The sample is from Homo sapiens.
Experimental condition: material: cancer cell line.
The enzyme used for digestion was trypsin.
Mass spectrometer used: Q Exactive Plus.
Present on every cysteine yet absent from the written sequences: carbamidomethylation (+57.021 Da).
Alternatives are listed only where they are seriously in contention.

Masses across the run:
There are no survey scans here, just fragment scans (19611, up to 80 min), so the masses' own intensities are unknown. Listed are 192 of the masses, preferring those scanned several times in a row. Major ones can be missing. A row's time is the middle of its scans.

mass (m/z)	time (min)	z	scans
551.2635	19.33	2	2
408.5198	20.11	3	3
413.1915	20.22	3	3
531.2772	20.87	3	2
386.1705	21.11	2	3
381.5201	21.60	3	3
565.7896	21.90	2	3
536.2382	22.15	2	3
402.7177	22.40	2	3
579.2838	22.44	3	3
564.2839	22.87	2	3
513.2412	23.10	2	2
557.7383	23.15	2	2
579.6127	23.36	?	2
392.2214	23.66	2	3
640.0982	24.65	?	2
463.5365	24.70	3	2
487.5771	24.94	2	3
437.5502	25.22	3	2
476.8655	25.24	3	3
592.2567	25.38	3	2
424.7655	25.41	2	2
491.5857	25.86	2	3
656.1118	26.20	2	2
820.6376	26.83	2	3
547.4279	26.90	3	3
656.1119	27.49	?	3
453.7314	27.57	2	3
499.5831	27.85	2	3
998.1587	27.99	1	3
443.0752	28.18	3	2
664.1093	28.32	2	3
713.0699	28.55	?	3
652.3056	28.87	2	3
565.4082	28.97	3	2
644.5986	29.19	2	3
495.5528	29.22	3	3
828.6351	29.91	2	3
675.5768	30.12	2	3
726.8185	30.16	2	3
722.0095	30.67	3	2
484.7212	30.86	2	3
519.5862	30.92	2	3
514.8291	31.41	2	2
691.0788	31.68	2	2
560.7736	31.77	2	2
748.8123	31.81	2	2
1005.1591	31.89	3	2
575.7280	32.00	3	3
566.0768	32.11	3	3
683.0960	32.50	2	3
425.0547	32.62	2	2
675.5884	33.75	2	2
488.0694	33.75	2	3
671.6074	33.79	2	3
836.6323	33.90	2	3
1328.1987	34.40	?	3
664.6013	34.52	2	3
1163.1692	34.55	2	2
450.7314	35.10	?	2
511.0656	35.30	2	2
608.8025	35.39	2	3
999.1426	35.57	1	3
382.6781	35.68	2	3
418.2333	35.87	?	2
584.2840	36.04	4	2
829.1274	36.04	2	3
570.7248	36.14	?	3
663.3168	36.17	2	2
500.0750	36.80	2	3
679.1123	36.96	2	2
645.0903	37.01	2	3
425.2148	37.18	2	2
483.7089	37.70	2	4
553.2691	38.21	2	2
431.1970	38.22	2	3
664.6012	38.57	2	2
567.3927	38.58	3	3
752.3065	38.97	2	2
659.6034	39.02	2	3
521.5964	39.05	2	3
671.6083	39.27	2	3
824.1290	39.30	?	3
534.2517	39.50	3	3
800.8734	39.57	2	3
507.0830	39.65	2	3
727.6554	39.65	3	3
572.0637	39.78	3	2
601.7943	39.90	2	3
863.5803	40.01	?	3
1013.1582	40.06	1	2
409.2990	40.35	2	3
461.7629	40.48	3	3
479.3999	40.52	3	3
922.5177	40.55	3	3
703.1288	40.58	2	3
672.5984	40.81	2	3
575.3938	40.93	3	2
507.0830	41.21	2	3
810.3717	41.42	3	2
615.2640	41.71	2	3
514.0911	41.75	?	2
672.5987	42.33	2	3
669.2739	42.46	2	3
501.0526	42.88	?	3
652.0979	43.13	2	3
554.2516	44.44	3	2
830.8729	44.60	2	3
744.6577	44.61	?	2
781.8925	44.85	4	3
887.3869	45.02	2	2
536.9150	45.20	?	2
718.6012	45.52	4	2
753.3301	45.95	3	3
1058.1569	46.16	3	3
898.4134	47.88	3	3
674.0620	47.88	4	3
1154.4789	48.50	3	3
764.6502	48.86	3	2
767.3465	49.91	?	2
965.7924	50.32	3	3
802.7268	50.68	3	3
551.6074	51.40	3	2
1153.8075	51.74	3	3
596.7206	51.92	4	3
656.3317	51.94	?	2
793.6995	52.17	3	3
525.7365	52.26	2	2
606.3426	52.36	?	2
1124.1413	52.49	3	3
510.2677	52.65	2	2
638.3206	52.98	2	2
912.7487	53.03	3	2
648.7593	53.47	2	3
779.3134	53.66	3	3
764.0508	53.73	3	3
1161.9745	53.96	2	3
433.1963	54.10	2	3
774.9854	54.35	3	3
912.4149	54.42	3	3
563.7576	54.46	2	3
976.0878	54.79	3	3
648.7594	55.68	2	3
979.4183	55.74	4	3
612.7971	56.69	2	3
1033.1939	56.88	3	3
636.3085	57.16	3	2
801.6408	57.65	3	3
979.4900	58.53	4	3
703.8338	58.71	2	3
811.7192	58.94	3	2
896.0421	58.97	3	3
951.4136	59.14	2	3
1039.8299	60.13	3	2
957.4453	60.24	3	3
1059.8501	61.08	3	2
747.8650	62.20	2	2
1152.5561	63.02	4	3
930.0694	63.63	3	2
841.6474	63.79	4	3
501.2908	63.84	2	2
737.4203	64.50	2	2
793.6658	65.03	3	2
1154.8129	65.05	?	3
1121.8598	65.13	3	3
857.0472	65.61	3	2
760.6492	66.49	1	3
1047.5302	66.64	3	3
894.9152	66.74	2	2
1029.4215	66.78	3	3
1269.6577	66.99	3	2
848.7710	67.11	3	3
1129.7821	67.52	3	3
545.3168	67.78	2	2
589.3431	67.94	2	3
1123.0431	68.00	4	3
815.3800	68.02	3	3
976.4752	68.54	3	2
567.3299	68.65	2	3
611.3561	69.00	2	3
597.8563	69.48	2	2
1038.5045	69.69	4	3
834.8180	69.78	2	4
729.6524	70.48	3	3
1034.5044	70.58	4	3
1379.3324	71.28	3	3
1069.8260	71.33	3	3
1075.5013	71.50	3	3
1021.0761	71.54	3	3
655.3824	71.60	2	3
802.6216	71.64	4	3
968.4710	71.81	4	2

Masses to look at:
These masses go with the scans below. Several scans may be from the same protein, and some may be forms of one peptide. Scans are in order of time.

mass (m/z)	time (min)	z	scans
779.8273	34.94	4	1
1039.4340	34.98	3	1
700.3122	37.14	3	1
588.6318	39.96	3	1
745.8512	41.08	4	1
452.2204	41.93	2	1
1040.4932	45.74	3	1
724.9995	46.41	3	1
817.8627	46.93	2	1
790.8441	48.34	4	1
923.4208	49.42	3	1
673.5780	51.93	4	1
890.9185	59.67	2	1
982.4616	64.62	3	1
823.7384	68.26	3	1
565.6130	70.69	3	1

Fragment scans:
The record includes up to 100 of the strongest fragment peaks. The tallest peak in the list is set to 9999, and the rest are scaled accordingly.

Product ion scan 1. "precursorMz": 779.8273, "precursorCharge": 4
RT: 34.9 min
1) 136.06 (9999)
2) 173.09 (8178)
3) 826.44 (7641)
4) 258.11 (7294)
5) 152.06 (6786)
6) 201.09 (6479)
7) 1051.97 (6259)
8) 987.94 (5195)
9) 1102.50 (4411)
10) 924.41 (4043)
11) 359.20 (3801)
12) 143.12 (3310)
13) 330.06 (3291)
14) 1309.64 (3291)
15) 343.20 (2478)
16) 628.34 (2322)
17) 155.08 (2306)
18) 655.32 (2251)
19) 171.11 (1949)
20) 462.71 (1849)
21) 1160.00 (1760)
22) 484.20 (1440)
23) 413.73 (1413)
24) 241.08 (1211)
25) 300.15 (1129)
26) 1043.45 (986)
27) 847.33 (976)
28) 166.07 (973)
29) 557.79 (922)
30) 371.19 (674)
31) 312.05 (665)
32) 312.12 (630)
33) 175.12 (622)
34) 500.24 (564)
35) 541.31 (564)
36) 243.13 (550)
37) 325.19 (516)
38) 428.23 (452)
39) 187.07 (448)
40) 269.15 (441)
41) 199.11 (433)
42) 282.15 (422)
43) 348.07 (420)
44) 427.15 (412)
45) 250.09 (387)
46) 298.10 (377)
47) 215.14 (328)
Peptide call: AEGLEEADTGASGCHSHPEEQPTSIS[Phospho]PSR 95%
Source protein: Melanophilin (MLPH, Q9BV36)
Marked peaks: 143.12 internal GL-CO | 171.11 internal GL | 173.09 a2 | 175.12 y1 | 187.07 internal EG | 199.11 internal PT | 201.09 b2 | 215.14 internal LE-CO | 243.13 internal LE | 258.11 b3 | 282.15 internal EGL-H2O | 300.15 internal EGL | 343.20 a4 | 359.20 y3 | 371.19 b4 | 413.73 y8-H3PO4++ | 428.23 y4-H3PO4 | 462.71 y8++ | 484.20 internal PEEQ | 500.24 b5 | 541.31 y5-H3PO4 | 628.34 y6-H3PO4 | 655.32 y12-H3PO4++ | 826.44 y8-H3PO4 | 924.41 y8 | 987.94 y18-H3PO4++ | 1051.97 y20-H3PO4++ | 1102.50 y21-H3PO4++ | 1160.00 y22-H3PO4++ | 1309.64 y12-H3PO4

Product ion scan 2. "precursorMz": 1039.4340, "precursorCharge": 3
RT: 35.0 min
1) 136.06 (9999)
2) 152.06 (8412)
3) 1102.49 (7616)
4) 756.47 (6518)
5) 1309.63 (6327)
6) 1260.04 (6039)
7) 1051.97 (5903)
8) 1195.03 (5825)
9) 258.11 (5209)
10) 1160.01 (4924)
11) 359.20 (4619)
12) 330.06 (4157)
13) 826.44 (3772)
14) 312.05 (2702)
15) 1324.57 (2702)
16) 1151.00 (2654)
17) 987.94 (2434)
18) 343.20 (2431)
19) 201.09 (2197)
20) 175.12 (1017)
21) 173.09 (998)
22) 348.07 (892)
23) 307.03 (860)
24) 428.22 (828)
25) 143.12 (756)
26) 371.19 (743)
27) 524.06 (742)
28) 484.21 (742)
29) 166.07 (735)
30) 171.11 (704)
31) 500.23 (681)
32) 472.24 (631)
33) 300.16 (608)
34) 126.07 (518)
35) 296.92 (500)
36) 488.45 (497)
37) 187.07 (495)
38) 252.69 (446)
The same neutral mass as scan 1, in a different charge state and at about the same time. Shared peaks include that scan's b2, b3, b4, b5, y1 and y3.
Peptide call: AEGLEEADTGASGCHSHPEEQPTSIS[Phospho]PSR 75% / AEGLEEADTGASGCHSHPEEQPTS[Phospho]ISPSR 5% / AEGLEEADTGASGCHSHPEEQPT[Phospho]SISPSR 5%
Localization is not certain.
Source protein: Melanophilin (MLPH, Q9BV36)
Marked peaks, assuming the first: 143.12 internal GL-CO | 171.11 internal GL | 173.09 a2 | 175.12 y1 | 187.07 internal EG | 201.09 b2 | 258.11 b3 | 300.16 internal EGL | 343.20 a4 | 359.20 y3 | 371.19 b4 | 428.22 y4-H3PO4 | 472.24 a5 | 500.23 b5 | 826.44 y8-H3PO4 | 987.94 y18-H3PO4++ | 1051.97 y20-H3PO4++ | 1102.49 y21-H3PO4++ | 1160.01 y22-H3PO4++ | 1260.04 y24-H3PO4++ | 1309.63 y12-H3PO4 | 1324.57 y25-H3PO4++

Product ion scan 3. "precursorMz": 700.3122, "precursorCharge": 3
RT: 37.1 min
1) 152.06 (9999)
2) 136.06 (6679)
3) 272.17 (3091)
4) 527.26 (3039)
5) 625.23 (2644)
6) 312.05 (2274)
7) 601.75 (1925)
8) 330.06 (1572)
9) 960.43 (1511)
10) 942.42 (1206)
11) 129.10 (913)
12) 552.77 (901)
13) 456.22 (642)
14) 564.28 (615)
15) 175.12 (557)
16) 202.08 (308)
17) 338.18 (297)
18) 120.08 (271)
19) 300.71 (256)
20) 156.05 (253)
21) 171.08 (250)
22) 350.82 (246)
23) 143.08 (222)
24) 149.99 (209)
Peptide call: no reliable match

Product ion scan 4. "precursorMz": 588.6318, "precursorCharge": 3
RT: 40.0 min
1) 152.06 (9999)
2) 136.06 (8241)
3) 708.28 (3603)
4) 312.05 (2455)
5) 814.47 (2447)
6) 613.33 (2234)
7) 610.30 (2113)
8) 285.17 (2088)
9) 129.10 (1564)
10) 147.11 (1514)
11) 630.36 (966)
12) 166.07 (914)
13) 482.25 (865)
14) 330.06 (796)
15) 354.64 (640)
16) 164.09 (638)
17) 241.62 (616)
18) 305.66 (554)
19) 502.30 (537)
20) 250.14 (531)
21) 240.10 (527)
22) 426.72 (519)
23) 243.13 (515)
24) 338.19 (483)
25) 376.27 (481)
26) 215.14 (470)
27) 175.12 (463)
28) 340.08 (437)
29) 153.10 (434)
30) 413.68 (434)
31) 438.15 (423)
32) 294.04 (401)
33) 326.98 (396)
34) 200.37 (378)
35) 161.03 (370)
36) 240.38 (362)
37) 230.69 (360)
Peptide call: RQS[Phospho]QQLEALQQQVK 99%
Source protein: Ankycorbin (RAI14, Q9P0K7)
Marked peaks: 129.10 y1-H2O | 147.11 y1 | 241.62 b4-H3PO4++ | 285.17 b2 | 305.66 b5-H3PO4++ | 354.64 b5++ | 426.72 b7-H3PO4++ | 482.25 b4-H3PO4 | 502.30 y4 | 610.30 b5-H3PO4 | 613.33 y5-NH3 | 630.36 y5 | 708.28 b5 | 814.47 y7

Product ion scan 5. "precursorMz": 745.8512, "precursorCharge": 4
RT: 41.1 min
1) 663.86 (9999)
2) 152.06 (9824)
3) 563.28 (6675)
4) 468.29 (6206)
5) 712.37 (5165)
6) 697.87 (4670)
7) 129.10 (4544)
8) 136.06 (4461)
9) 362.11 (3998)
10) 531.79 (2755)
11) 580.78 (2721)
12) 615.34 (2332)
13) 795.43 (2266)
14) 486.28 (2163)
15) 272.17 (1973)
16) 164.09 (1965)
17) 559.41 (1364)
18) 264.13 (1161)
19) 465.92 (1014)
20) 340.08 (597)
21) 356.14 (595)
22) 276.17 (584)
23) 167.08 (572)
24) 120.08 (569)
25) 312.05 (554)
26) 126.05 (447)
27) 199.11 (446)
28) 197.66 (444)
Peptide call: AFKPEETSSNSDPPS[Phospho]PPVLNNSHPVPR 50%
Source protein: Zinc finger C3H1 domain-containing protein (ZFC3H1, O60293), if the peptide is right
Marked peaks: 120.08 immonium F | 272.17 y2 | 276.17 internal FK | 356.14 internal PEE | 362.11 internal PPS[Phospho] | 468.29 y4 | 563.28 y15+++ | 615.34 y11++ | 663.86 y12++ | 795.43 y15-H3PO4++

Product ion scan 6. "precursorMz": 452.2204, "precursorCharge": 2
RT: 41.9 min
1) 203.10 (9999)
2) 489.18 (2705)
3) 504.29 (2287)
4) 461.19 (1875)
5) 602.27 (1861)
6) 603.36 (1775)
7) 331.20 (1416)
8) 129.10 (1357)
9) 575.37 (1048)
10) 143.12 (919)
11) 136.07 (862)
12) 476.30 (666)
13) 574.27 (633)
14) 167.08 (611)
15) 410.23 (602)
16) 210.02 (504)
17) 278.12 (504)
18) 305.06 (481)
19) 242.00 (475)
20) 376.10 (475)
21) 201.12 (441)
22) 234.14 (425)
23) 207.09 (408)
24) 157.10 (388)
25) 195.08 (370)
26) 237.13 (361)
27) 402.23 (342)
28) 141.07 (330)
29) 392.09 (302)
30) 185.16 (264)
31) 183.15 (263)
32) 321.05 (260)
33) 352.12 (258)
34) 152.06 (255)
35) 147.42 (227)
Peptide call: HS[Phospho]AIIVPS 99%
Source protein: Tyrosine-protein phosphatase non-receptor type 14 (PTPN14, Q15678)
Marked peaks: 203.10 y2 | 207.09 b2-H3PO4 | 278.12 b3-H3PO4 | 305.06 b2 | 352.12 internal S[Phospho]AI | 376.10 b3 | 461.19 a4 | 489.18 b4 | 504.29 b5-H3PO4 | 574.27 a5 | 602.27 b5 | 603.36 b6-H3PO4

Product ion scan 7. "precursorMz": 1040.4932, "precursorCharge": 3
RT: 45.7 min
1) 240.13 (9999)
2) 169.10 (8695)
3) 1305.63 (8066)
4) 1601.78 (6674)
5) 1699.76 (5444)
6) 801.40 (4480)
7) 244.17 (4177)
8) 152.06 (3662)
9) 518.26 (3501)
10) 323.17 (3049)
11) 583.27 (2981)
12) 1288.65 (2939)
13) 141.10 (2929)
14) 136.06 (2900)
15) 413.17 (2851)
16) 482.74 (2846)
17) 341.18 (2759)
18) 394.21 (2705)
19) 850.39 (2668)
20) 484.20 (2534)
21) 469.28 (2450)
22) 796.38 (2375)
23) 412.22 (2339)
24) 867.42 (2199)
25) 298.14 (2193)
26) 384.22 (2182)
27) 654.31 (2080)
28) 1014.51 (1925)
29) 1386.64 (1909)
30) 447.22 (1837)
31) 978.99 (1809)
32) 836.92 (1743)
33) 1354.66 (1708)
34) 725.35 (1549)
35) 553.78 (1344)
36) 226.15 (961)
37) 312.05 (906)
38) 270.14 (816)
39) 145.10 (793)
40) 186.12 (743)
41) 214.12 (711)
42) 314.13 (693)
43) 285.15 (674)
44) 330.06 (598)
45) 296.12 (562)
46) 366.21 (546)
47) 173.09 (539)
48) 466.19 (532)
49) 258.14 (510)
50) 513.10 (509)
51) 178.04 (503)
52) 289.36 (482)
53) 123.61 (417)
Peptide call: TAPAAPAEDAVAAAAAAPSEPSEPSRPS[Phospho]PQPK 60% / TAPAAPAEDAVAAAAAAPSEPSEPS[Phospho]RPSPQPK 20% / TAPAAPAEDAVAAAAAAPSEPS[Phospho]EPSRPSPQPK 10%
Localization is not certain.
Source protein: Pleckstrin homology-like domain family A member 2 (PHLDA2, Q53GA4)
Marked peaks, assuming the first: 141.10 internal AP-CO | 145.10 a2 | 169.10 internal AP | 173.09 b2 | 214.12 internal AAA | 226.15 y2-H2O | 240.13 internal APA | 244.17 y2 | 270.14 b3 | 285.15 internal AAAA | 296.12 internal PSE-H2O | 298.14 internal PAE | 314.13 internal PSE | 323.17 b4-H2O | 341.18 b4 | 384.22 a5 | 394.21 b5-H2O | 412.22 b5 | 413.17 internal PAED | 469.28 y4 | 484.20 internal PAEDA | 583.27 internal PAEDAV | 801.40 y15-H3PO4++ | 836.92 y16-H3PO4++ | 850.39 y15++ | 978.99 y20-H3PO4++ | 1014.51 y21-H3PO4++ | 1288.65 y12-H3PO4 | 1305.63 y27-H3PO4++ | 1386.64 y12 | 1601.78 y15-H3PO4 | 1699.76 y15

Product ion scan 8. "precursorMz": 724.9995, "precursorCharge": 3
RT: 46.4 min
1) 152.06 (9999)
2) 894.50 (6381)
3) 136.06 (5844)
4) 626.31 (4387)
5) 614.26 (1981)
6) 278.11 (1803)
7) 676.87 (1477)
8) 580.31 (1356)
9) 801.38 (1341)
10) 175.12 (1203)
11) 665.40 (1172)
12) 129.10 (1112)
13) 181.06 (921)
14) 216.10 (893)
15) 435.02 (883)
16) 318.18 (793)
Peptide call: QSPLT[Phospho]YEDHGAPFAGHLPR 35% / QS[Phospho]PLTYEDHGAPFAGHLPR 35% / QSPLTY[Phospho]EDHGAPFAGHLPR 15%
Localization is not certain.
Source protein: Nuclear receptor corepressor 2 (NCOR2, Q9Y618)
Marked peaks, assuming the first: 175.12 y1 | 216.10 b2 | 580.31 y11++ | 801.38 b7-H3PO4 | 894.50 y8

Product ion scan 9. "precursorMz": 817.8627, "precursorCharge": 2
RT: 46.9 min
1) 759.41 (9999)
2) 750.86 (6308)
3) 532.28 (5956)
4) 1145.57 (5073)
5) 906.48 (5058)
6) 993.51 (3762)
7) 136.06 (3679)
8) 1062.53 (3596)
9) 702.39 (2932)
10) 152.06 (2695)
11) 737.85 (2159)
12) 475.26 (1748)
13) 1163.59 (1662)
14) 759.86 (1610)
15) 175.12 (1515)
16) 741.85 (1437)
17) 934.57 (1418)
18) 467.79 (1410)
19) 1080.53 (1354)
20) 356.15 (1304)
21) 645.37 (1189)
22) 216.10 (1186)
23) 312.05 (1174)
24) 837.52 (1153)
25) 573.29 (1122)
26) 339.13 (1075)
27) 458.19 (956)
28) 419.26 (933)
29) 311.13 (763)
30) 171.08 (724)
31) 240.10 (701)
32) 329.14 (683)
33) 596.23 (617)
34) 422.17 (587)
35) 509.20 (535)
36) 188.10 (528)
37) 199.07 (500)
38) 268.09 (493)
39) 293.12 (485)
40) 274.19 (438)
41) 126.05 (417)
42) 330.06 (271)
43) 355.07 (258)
Peptide call: QSSATS[Phospho]SFGGLGGGSVR 60% / QSSAT[Phospho]SSFGGLGGGSVR 30% / QSS[Phospho]ATSSFGGLGGGSVR 5%
Localization is not certain.
Source protein: Keratin, type I cytoskeletal 19 (KRT19, P08727) (or a close relative)
Marked peaks, assuming the first: 175.12 y1 | 188.10 a2 | 199.07 b2-NH3 | 216.10 b2 | 274.19 y2 | 356.15 b4-H2O | 458.19 b5-NH3 | 475.26 y5 | 532.28 y6 | 645.37 y7 | 702.39 y8 | 759.41 y9 | 906.48 y10 | 993.51 y11 | 1062.53 y12-H3PO4 | 1163.59 y13-H3PO4

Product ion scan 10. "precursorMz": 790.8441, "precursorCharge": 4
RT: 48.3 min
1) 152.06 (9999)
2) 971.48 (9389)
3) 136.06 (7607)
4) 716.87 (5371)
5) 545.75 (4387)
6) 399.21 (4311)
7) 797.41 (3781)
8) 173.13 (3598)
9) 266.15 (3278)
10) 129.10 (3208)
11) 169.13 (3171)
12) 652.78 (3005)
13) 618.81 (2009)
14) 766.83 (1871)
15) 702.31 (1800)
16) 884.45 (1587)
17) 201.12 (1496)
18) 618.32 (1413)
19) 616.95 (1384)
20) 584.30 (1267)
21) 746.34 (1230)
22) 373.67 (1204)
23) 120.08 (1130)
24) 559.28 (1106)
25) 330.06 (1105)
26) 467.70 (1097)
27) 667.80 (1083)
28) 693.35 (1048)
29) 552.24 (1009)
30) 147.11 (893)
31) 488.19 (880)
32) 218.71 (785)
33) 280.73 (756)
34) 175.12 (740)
Peptide call: SLGYHGSSYS[Phospho]PEGVEPVS[Phospho]PVSSPSLTHDK 40% / SLGYHGS[Phospho]SYSPEGVEPVS[Phospho]PVSSPSLTHDK 30% / SLGYHGSS[Phospho]YSPEGVEPVS[Phospho]PVSSPSLTHDK 15%
Localization is not certain.
Source protein: Nuclear receptor corepressor 2 (NCOR2, Q9Y618)
Marked peaks, assuming the first: 129.10 y1-H2O | 147.11 y1 | 173.13 a2 | 201.12 b2 | 399.21 y7++ | 467.70 b9-H2O++ | 584.30 y11++ | 618.81 y12-H3PO4++ | 652.78 b13-H3PO4++ | 667.80 y12++ | 716.87 y14-H3PO4++ | 766.83 b15-H3PO4++ | 797.41 y7 | 884.45 y8 | 971.48 y9

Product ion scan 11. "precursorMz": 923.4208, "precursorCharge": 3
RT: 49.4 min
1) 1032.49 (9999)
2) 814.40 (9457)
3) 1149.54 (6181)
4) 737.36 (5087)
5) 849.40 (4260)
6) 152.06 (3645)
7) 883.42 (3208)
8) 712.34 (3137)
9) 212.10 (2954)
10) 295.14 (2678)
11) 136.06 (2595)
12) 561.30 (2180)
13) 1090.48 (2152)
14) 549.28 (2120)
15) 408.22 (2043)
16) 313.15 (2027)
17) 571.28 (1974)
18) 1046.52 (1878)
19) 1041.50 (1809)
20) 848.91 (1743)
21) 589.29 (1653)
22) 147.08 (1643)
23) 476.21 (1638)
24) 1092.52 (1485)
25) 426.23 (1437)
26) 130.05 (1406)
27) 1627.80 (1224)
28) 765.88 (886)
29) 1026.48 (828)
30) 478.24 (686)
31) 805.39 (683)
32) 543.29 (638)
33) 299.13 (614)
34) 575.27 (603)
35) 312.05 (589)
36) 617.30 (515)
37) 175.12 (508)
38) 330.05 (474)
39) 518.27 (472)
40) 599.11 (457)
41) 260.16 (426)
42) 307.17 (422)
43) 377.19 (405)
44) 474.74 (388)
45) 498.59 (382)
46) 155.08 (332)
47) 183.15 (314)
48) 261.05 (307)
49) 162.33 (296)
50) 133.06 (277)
Peptide call: LPNTYPNSSS[Phospho]PGPGGLGGSVHYATMAR 95%
Source protein: Dedicator of cytokinesis protein 7 (DOCK7, Q96N67)
Marked peaks: 155.08 internal PG | 175.12 y1 | 183.15 a2 | 212.10 internal PN | 295.14 internal PNT-H2O | 299.13 internal PNS | 307.17 b3-H2O | 313.15 internal PNT | 377.19 y3 | 408.22 b4-H2O | 426.23 b4 | 474.74 y8++ | 476.21 internal PNTY | 478.24 y4 | 549.28 y5 | 561.30 a5 | 571.28 b5-H2O | 575.27 y11++ | 589.29 b5 | 712.34 y6 | 737.36 y15++ | 765.88 y16++ | 805.39 y17-H2O++ | 814.40 y17++ | 848.91 y18-H3PO4++ | 849.40 y7 | 1041.50 y22-H3PO4++ | 1090.48 y22++ | 1092.52 y10 | 1149.54 y11 | 1627.80 y17

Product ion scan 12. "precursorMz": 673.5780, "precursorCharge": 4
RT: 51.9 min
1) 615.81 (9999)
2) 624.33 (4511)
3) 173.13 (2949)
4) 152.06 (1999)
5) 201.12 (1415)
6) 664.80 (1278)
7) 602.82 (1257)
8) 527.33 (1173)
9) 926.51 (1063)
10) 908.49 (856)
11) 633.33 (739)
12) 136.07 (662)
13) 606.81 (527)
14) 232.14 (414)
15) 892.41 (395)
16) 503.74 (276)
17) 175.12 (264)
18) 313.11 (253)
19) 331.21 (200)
Peptide call: SLLGDSAPTLHLNKGT[Phospho]PSQS[Phospho]PVVGR 35% / SLLGDS[Phospho]APTLHLNKGTPSQS[Phospho]PVVGR 25% / SLLGDSAPT[Phospho]LHLNKGTPSQS[Phospho]PVVGR 10% / SLLGDSAPTLHLNKGT[Phospho]PS[Phospho]QSPVVGR 10%
Localization is not certain.
Source protein: Arf-GAP domain and FG repeat-containing protein 1 (AGFG1, P52594), if the peptide is right
Marked peaks, assuming the first: 173.13 a2 | 175.12 y1 | 201.12 b2 | 232.14 y2 | 331.21 y3 | 503.74 y9++ | 527.33 y5 | 908.49 y9-H3PO4

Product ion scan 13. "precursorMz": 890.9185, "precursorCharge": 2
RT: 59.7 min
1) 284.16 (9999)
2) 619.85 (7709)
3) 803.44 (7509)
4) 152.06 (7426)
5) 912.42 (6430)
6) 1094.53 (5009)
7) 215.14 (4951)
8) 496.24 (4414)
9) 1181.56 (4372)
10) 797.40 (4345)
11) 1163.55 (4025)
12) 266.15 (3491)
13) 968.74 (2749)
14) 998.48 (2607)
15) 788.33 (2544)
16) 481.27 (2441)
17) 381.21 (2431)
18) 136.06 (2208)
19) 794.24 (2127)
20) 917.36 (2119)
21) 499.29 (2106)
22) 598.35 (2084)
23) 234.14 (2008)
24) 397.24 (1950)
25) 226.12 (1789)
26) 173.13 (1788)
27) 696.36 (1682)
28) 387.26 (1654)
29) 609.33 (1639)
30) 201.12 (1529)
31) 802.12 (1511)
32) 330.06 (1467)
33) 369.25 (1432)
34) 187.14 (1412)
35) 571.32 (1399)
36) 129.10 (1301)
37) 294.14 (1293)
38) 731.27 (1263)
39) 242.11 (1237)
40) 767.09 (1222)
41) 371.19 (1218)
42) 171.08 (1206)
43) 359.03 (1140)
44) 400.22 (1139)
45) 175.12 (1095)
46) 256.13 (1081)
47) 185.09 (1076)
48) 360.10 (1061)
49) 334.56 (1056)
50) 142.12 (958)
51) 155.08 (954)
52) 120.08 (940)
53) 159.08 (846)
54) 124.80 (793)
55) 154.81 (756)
Peptide call: ITSLSSS[Phospho]LDTSLDFSK 75% / ITSLSS[Phospho]SLDTSLDFSK 15%
Localization is not certain.
Source protein: UV radiation resistance-associated gene protein (UVRAG, Q9P2Y5)
Marked peaks, assuming the first: 120.08 immonium F | 129.10 y1-H2O | 187.14 a2 | 215.14 b2 | 234.14 y2 | 284.16 b3-H2O | 381.21 y3 | 397.24 b4-H2O | 496.24 y4 | 609.33 y5 | 696.36 y6 | 797.40 y7 | 912.42 y8 | 1094.53 y10-H3PO4 | 1181.56 y11-H3PO4

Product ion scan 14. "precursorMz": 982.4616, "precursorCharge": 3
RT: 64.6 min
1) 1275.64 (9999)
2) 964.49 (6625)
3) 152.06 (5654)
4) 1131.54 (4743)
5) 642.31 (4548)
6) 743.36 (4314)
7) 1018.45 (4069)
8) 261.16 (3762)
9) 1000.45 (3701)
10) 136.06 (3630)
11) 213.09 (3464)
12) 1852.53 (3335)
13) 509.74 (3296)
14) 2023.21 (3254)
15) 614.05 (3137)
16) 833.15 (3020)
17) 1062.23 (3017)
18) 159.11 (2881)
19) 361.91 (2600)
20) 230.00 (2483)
Peptide call: TPGESSAISMGIVSVSS[Phospho]PDVSSVSELTNK 35% / TPGESSAISMGIVS[Phospho]VSSPDVSSVSELTNK 15% / TPGESSAISMGIVSVS[Phospho]SPDVSSVSELTNK 10%
Localization is not certain.
Source protein: E3 ubiquitin-protein ligase HECTD1 (HECTD1, Q9ULT8), if the peptide is right
Marked peaks, assuming the first: 213.09 internal PD | 261.16 y2 | 743.36 b8 | 964.49 y9 | 1000.45 b11-H2O | 1018.45 b11 | 1275.64 y12

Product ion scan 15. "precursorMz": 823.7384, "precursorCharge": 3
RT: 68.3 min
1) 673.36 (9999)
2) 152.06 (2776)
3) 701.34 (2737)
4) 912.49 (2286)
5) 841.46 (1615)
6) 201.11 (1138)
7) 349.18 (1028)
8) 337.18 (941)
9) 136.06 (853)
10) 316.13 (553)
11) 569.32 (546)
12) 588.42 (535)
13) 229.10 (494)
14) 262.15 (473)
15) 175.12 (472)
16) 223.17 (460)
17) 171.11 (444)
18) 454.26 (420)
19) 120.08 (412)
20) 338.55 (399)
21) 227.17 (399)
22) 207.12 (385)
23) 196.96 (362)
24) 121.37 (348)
Peptide call: LSVSSLLAAGAPMSSSAS[Phospho]VPNLSSR 90%
Source protein: E3 ubiquitin-protein ligase HECTD1 (HECTD1, Q9ULT8)
Marked peaks: 175.12 y1 | 229.10 internal PM | 262.15 y2 | 316.13 internal PMS | 337.18 y6++ | 349.18 y3 | 569.32 b6-H2O | 673.36 y6 | 701.34 y14-H3PO4++ | 841.46 y8-H3PO4 | 912.49 y9-H3PO4

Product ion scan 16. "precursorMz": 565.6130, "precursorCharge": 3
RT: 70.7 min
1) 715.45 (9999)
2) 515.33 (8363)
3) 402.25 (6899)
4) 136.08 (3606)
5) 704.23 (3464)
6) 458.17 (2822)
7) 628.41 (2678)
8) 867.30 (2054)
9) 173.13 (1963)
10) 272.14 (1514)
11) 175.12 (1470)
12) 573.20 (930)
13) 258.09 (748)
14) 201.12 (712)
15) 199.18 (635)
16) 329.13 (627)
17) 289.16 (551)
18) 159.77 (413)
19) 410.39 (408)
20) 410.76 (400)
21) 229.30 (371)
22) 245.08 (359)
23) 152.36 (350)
Peptide call: no peptide assigned

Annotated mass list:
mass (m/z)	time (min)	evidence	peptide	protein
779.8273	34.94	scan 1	AEGLEEADTGASGCHSHPEEQPTSIS[Phospho]PSR	MLPH
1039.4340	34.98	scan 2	AEGLEEADTGASGCHSHPEEQPTSIS[Phospho]PSR (site uncertain)	MLPH
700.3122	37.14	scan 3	not assigned	-
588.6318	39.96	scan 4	RQS[Phospho]QQLEALQQQVK	RAI14
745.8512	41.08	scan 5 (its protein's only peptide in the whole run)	AFKPEETSSNSDPPS[Phospho]PPVLNNSHPVPR (uncertain)	ZFC3H1, if the peptide is right (rests on one peptide)
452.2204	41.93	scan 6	HS[Phospho]AIIVPS	PTPN14
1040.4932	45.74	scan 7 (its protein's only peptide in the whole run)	TAPAAPAEDAVAAAAAAPSEPSEPSRPS[Phospho]PQPK (site uncertain)	PHLDA2 (rests on one peptide)
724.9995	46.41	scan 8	QSPLT[Phospho]YEDHGAPFAGHLPR (site uncertain)	NCOR2
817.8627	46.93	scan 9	QSSATS[Phospho]SFGGLGGGSVR (site uncertain)	KRT19 (or a close relative)
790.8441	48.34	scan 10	SLGYHGSSYS[Phospho]PEGVEPVS[Phospho]PVSSPSLTHDK (site uncertain)	NCOR2
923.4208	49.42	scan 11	LPNTYPNSSS[Phospho]PGPGGLGGSVHYATMAR	DOCK7
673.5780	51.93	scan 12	SLLGDSAPTLHLNKGT[Phospho]PSQS[Phospho]PVVGR (only a guess)	AGFG1, if the peptide is right
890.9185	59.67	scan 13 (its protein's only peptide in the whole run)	ITSLSSS[Phospho]LDTSLDFSK (site uncertain)	UVRAG (rests on one peptide)
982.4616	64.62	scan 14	TPGESSAISMGIVSVSS[Phospho]PDVSSVSELTNK (only a guess)	HECTD1, if the peptide is right
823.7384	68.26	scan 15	LSVSSLLAAGAPMSSSAS[Phospho]VPNLSSR	HECTD1
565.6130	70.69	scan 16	not assigned	-

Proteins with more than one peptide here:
- Scans 8 and 10: 2 peptides of Nuclear receptor corepressor 2 (NCOR2, Q9Y618). These scans cover residues 1538-1556 and 2037-2065 of its 2514 residues.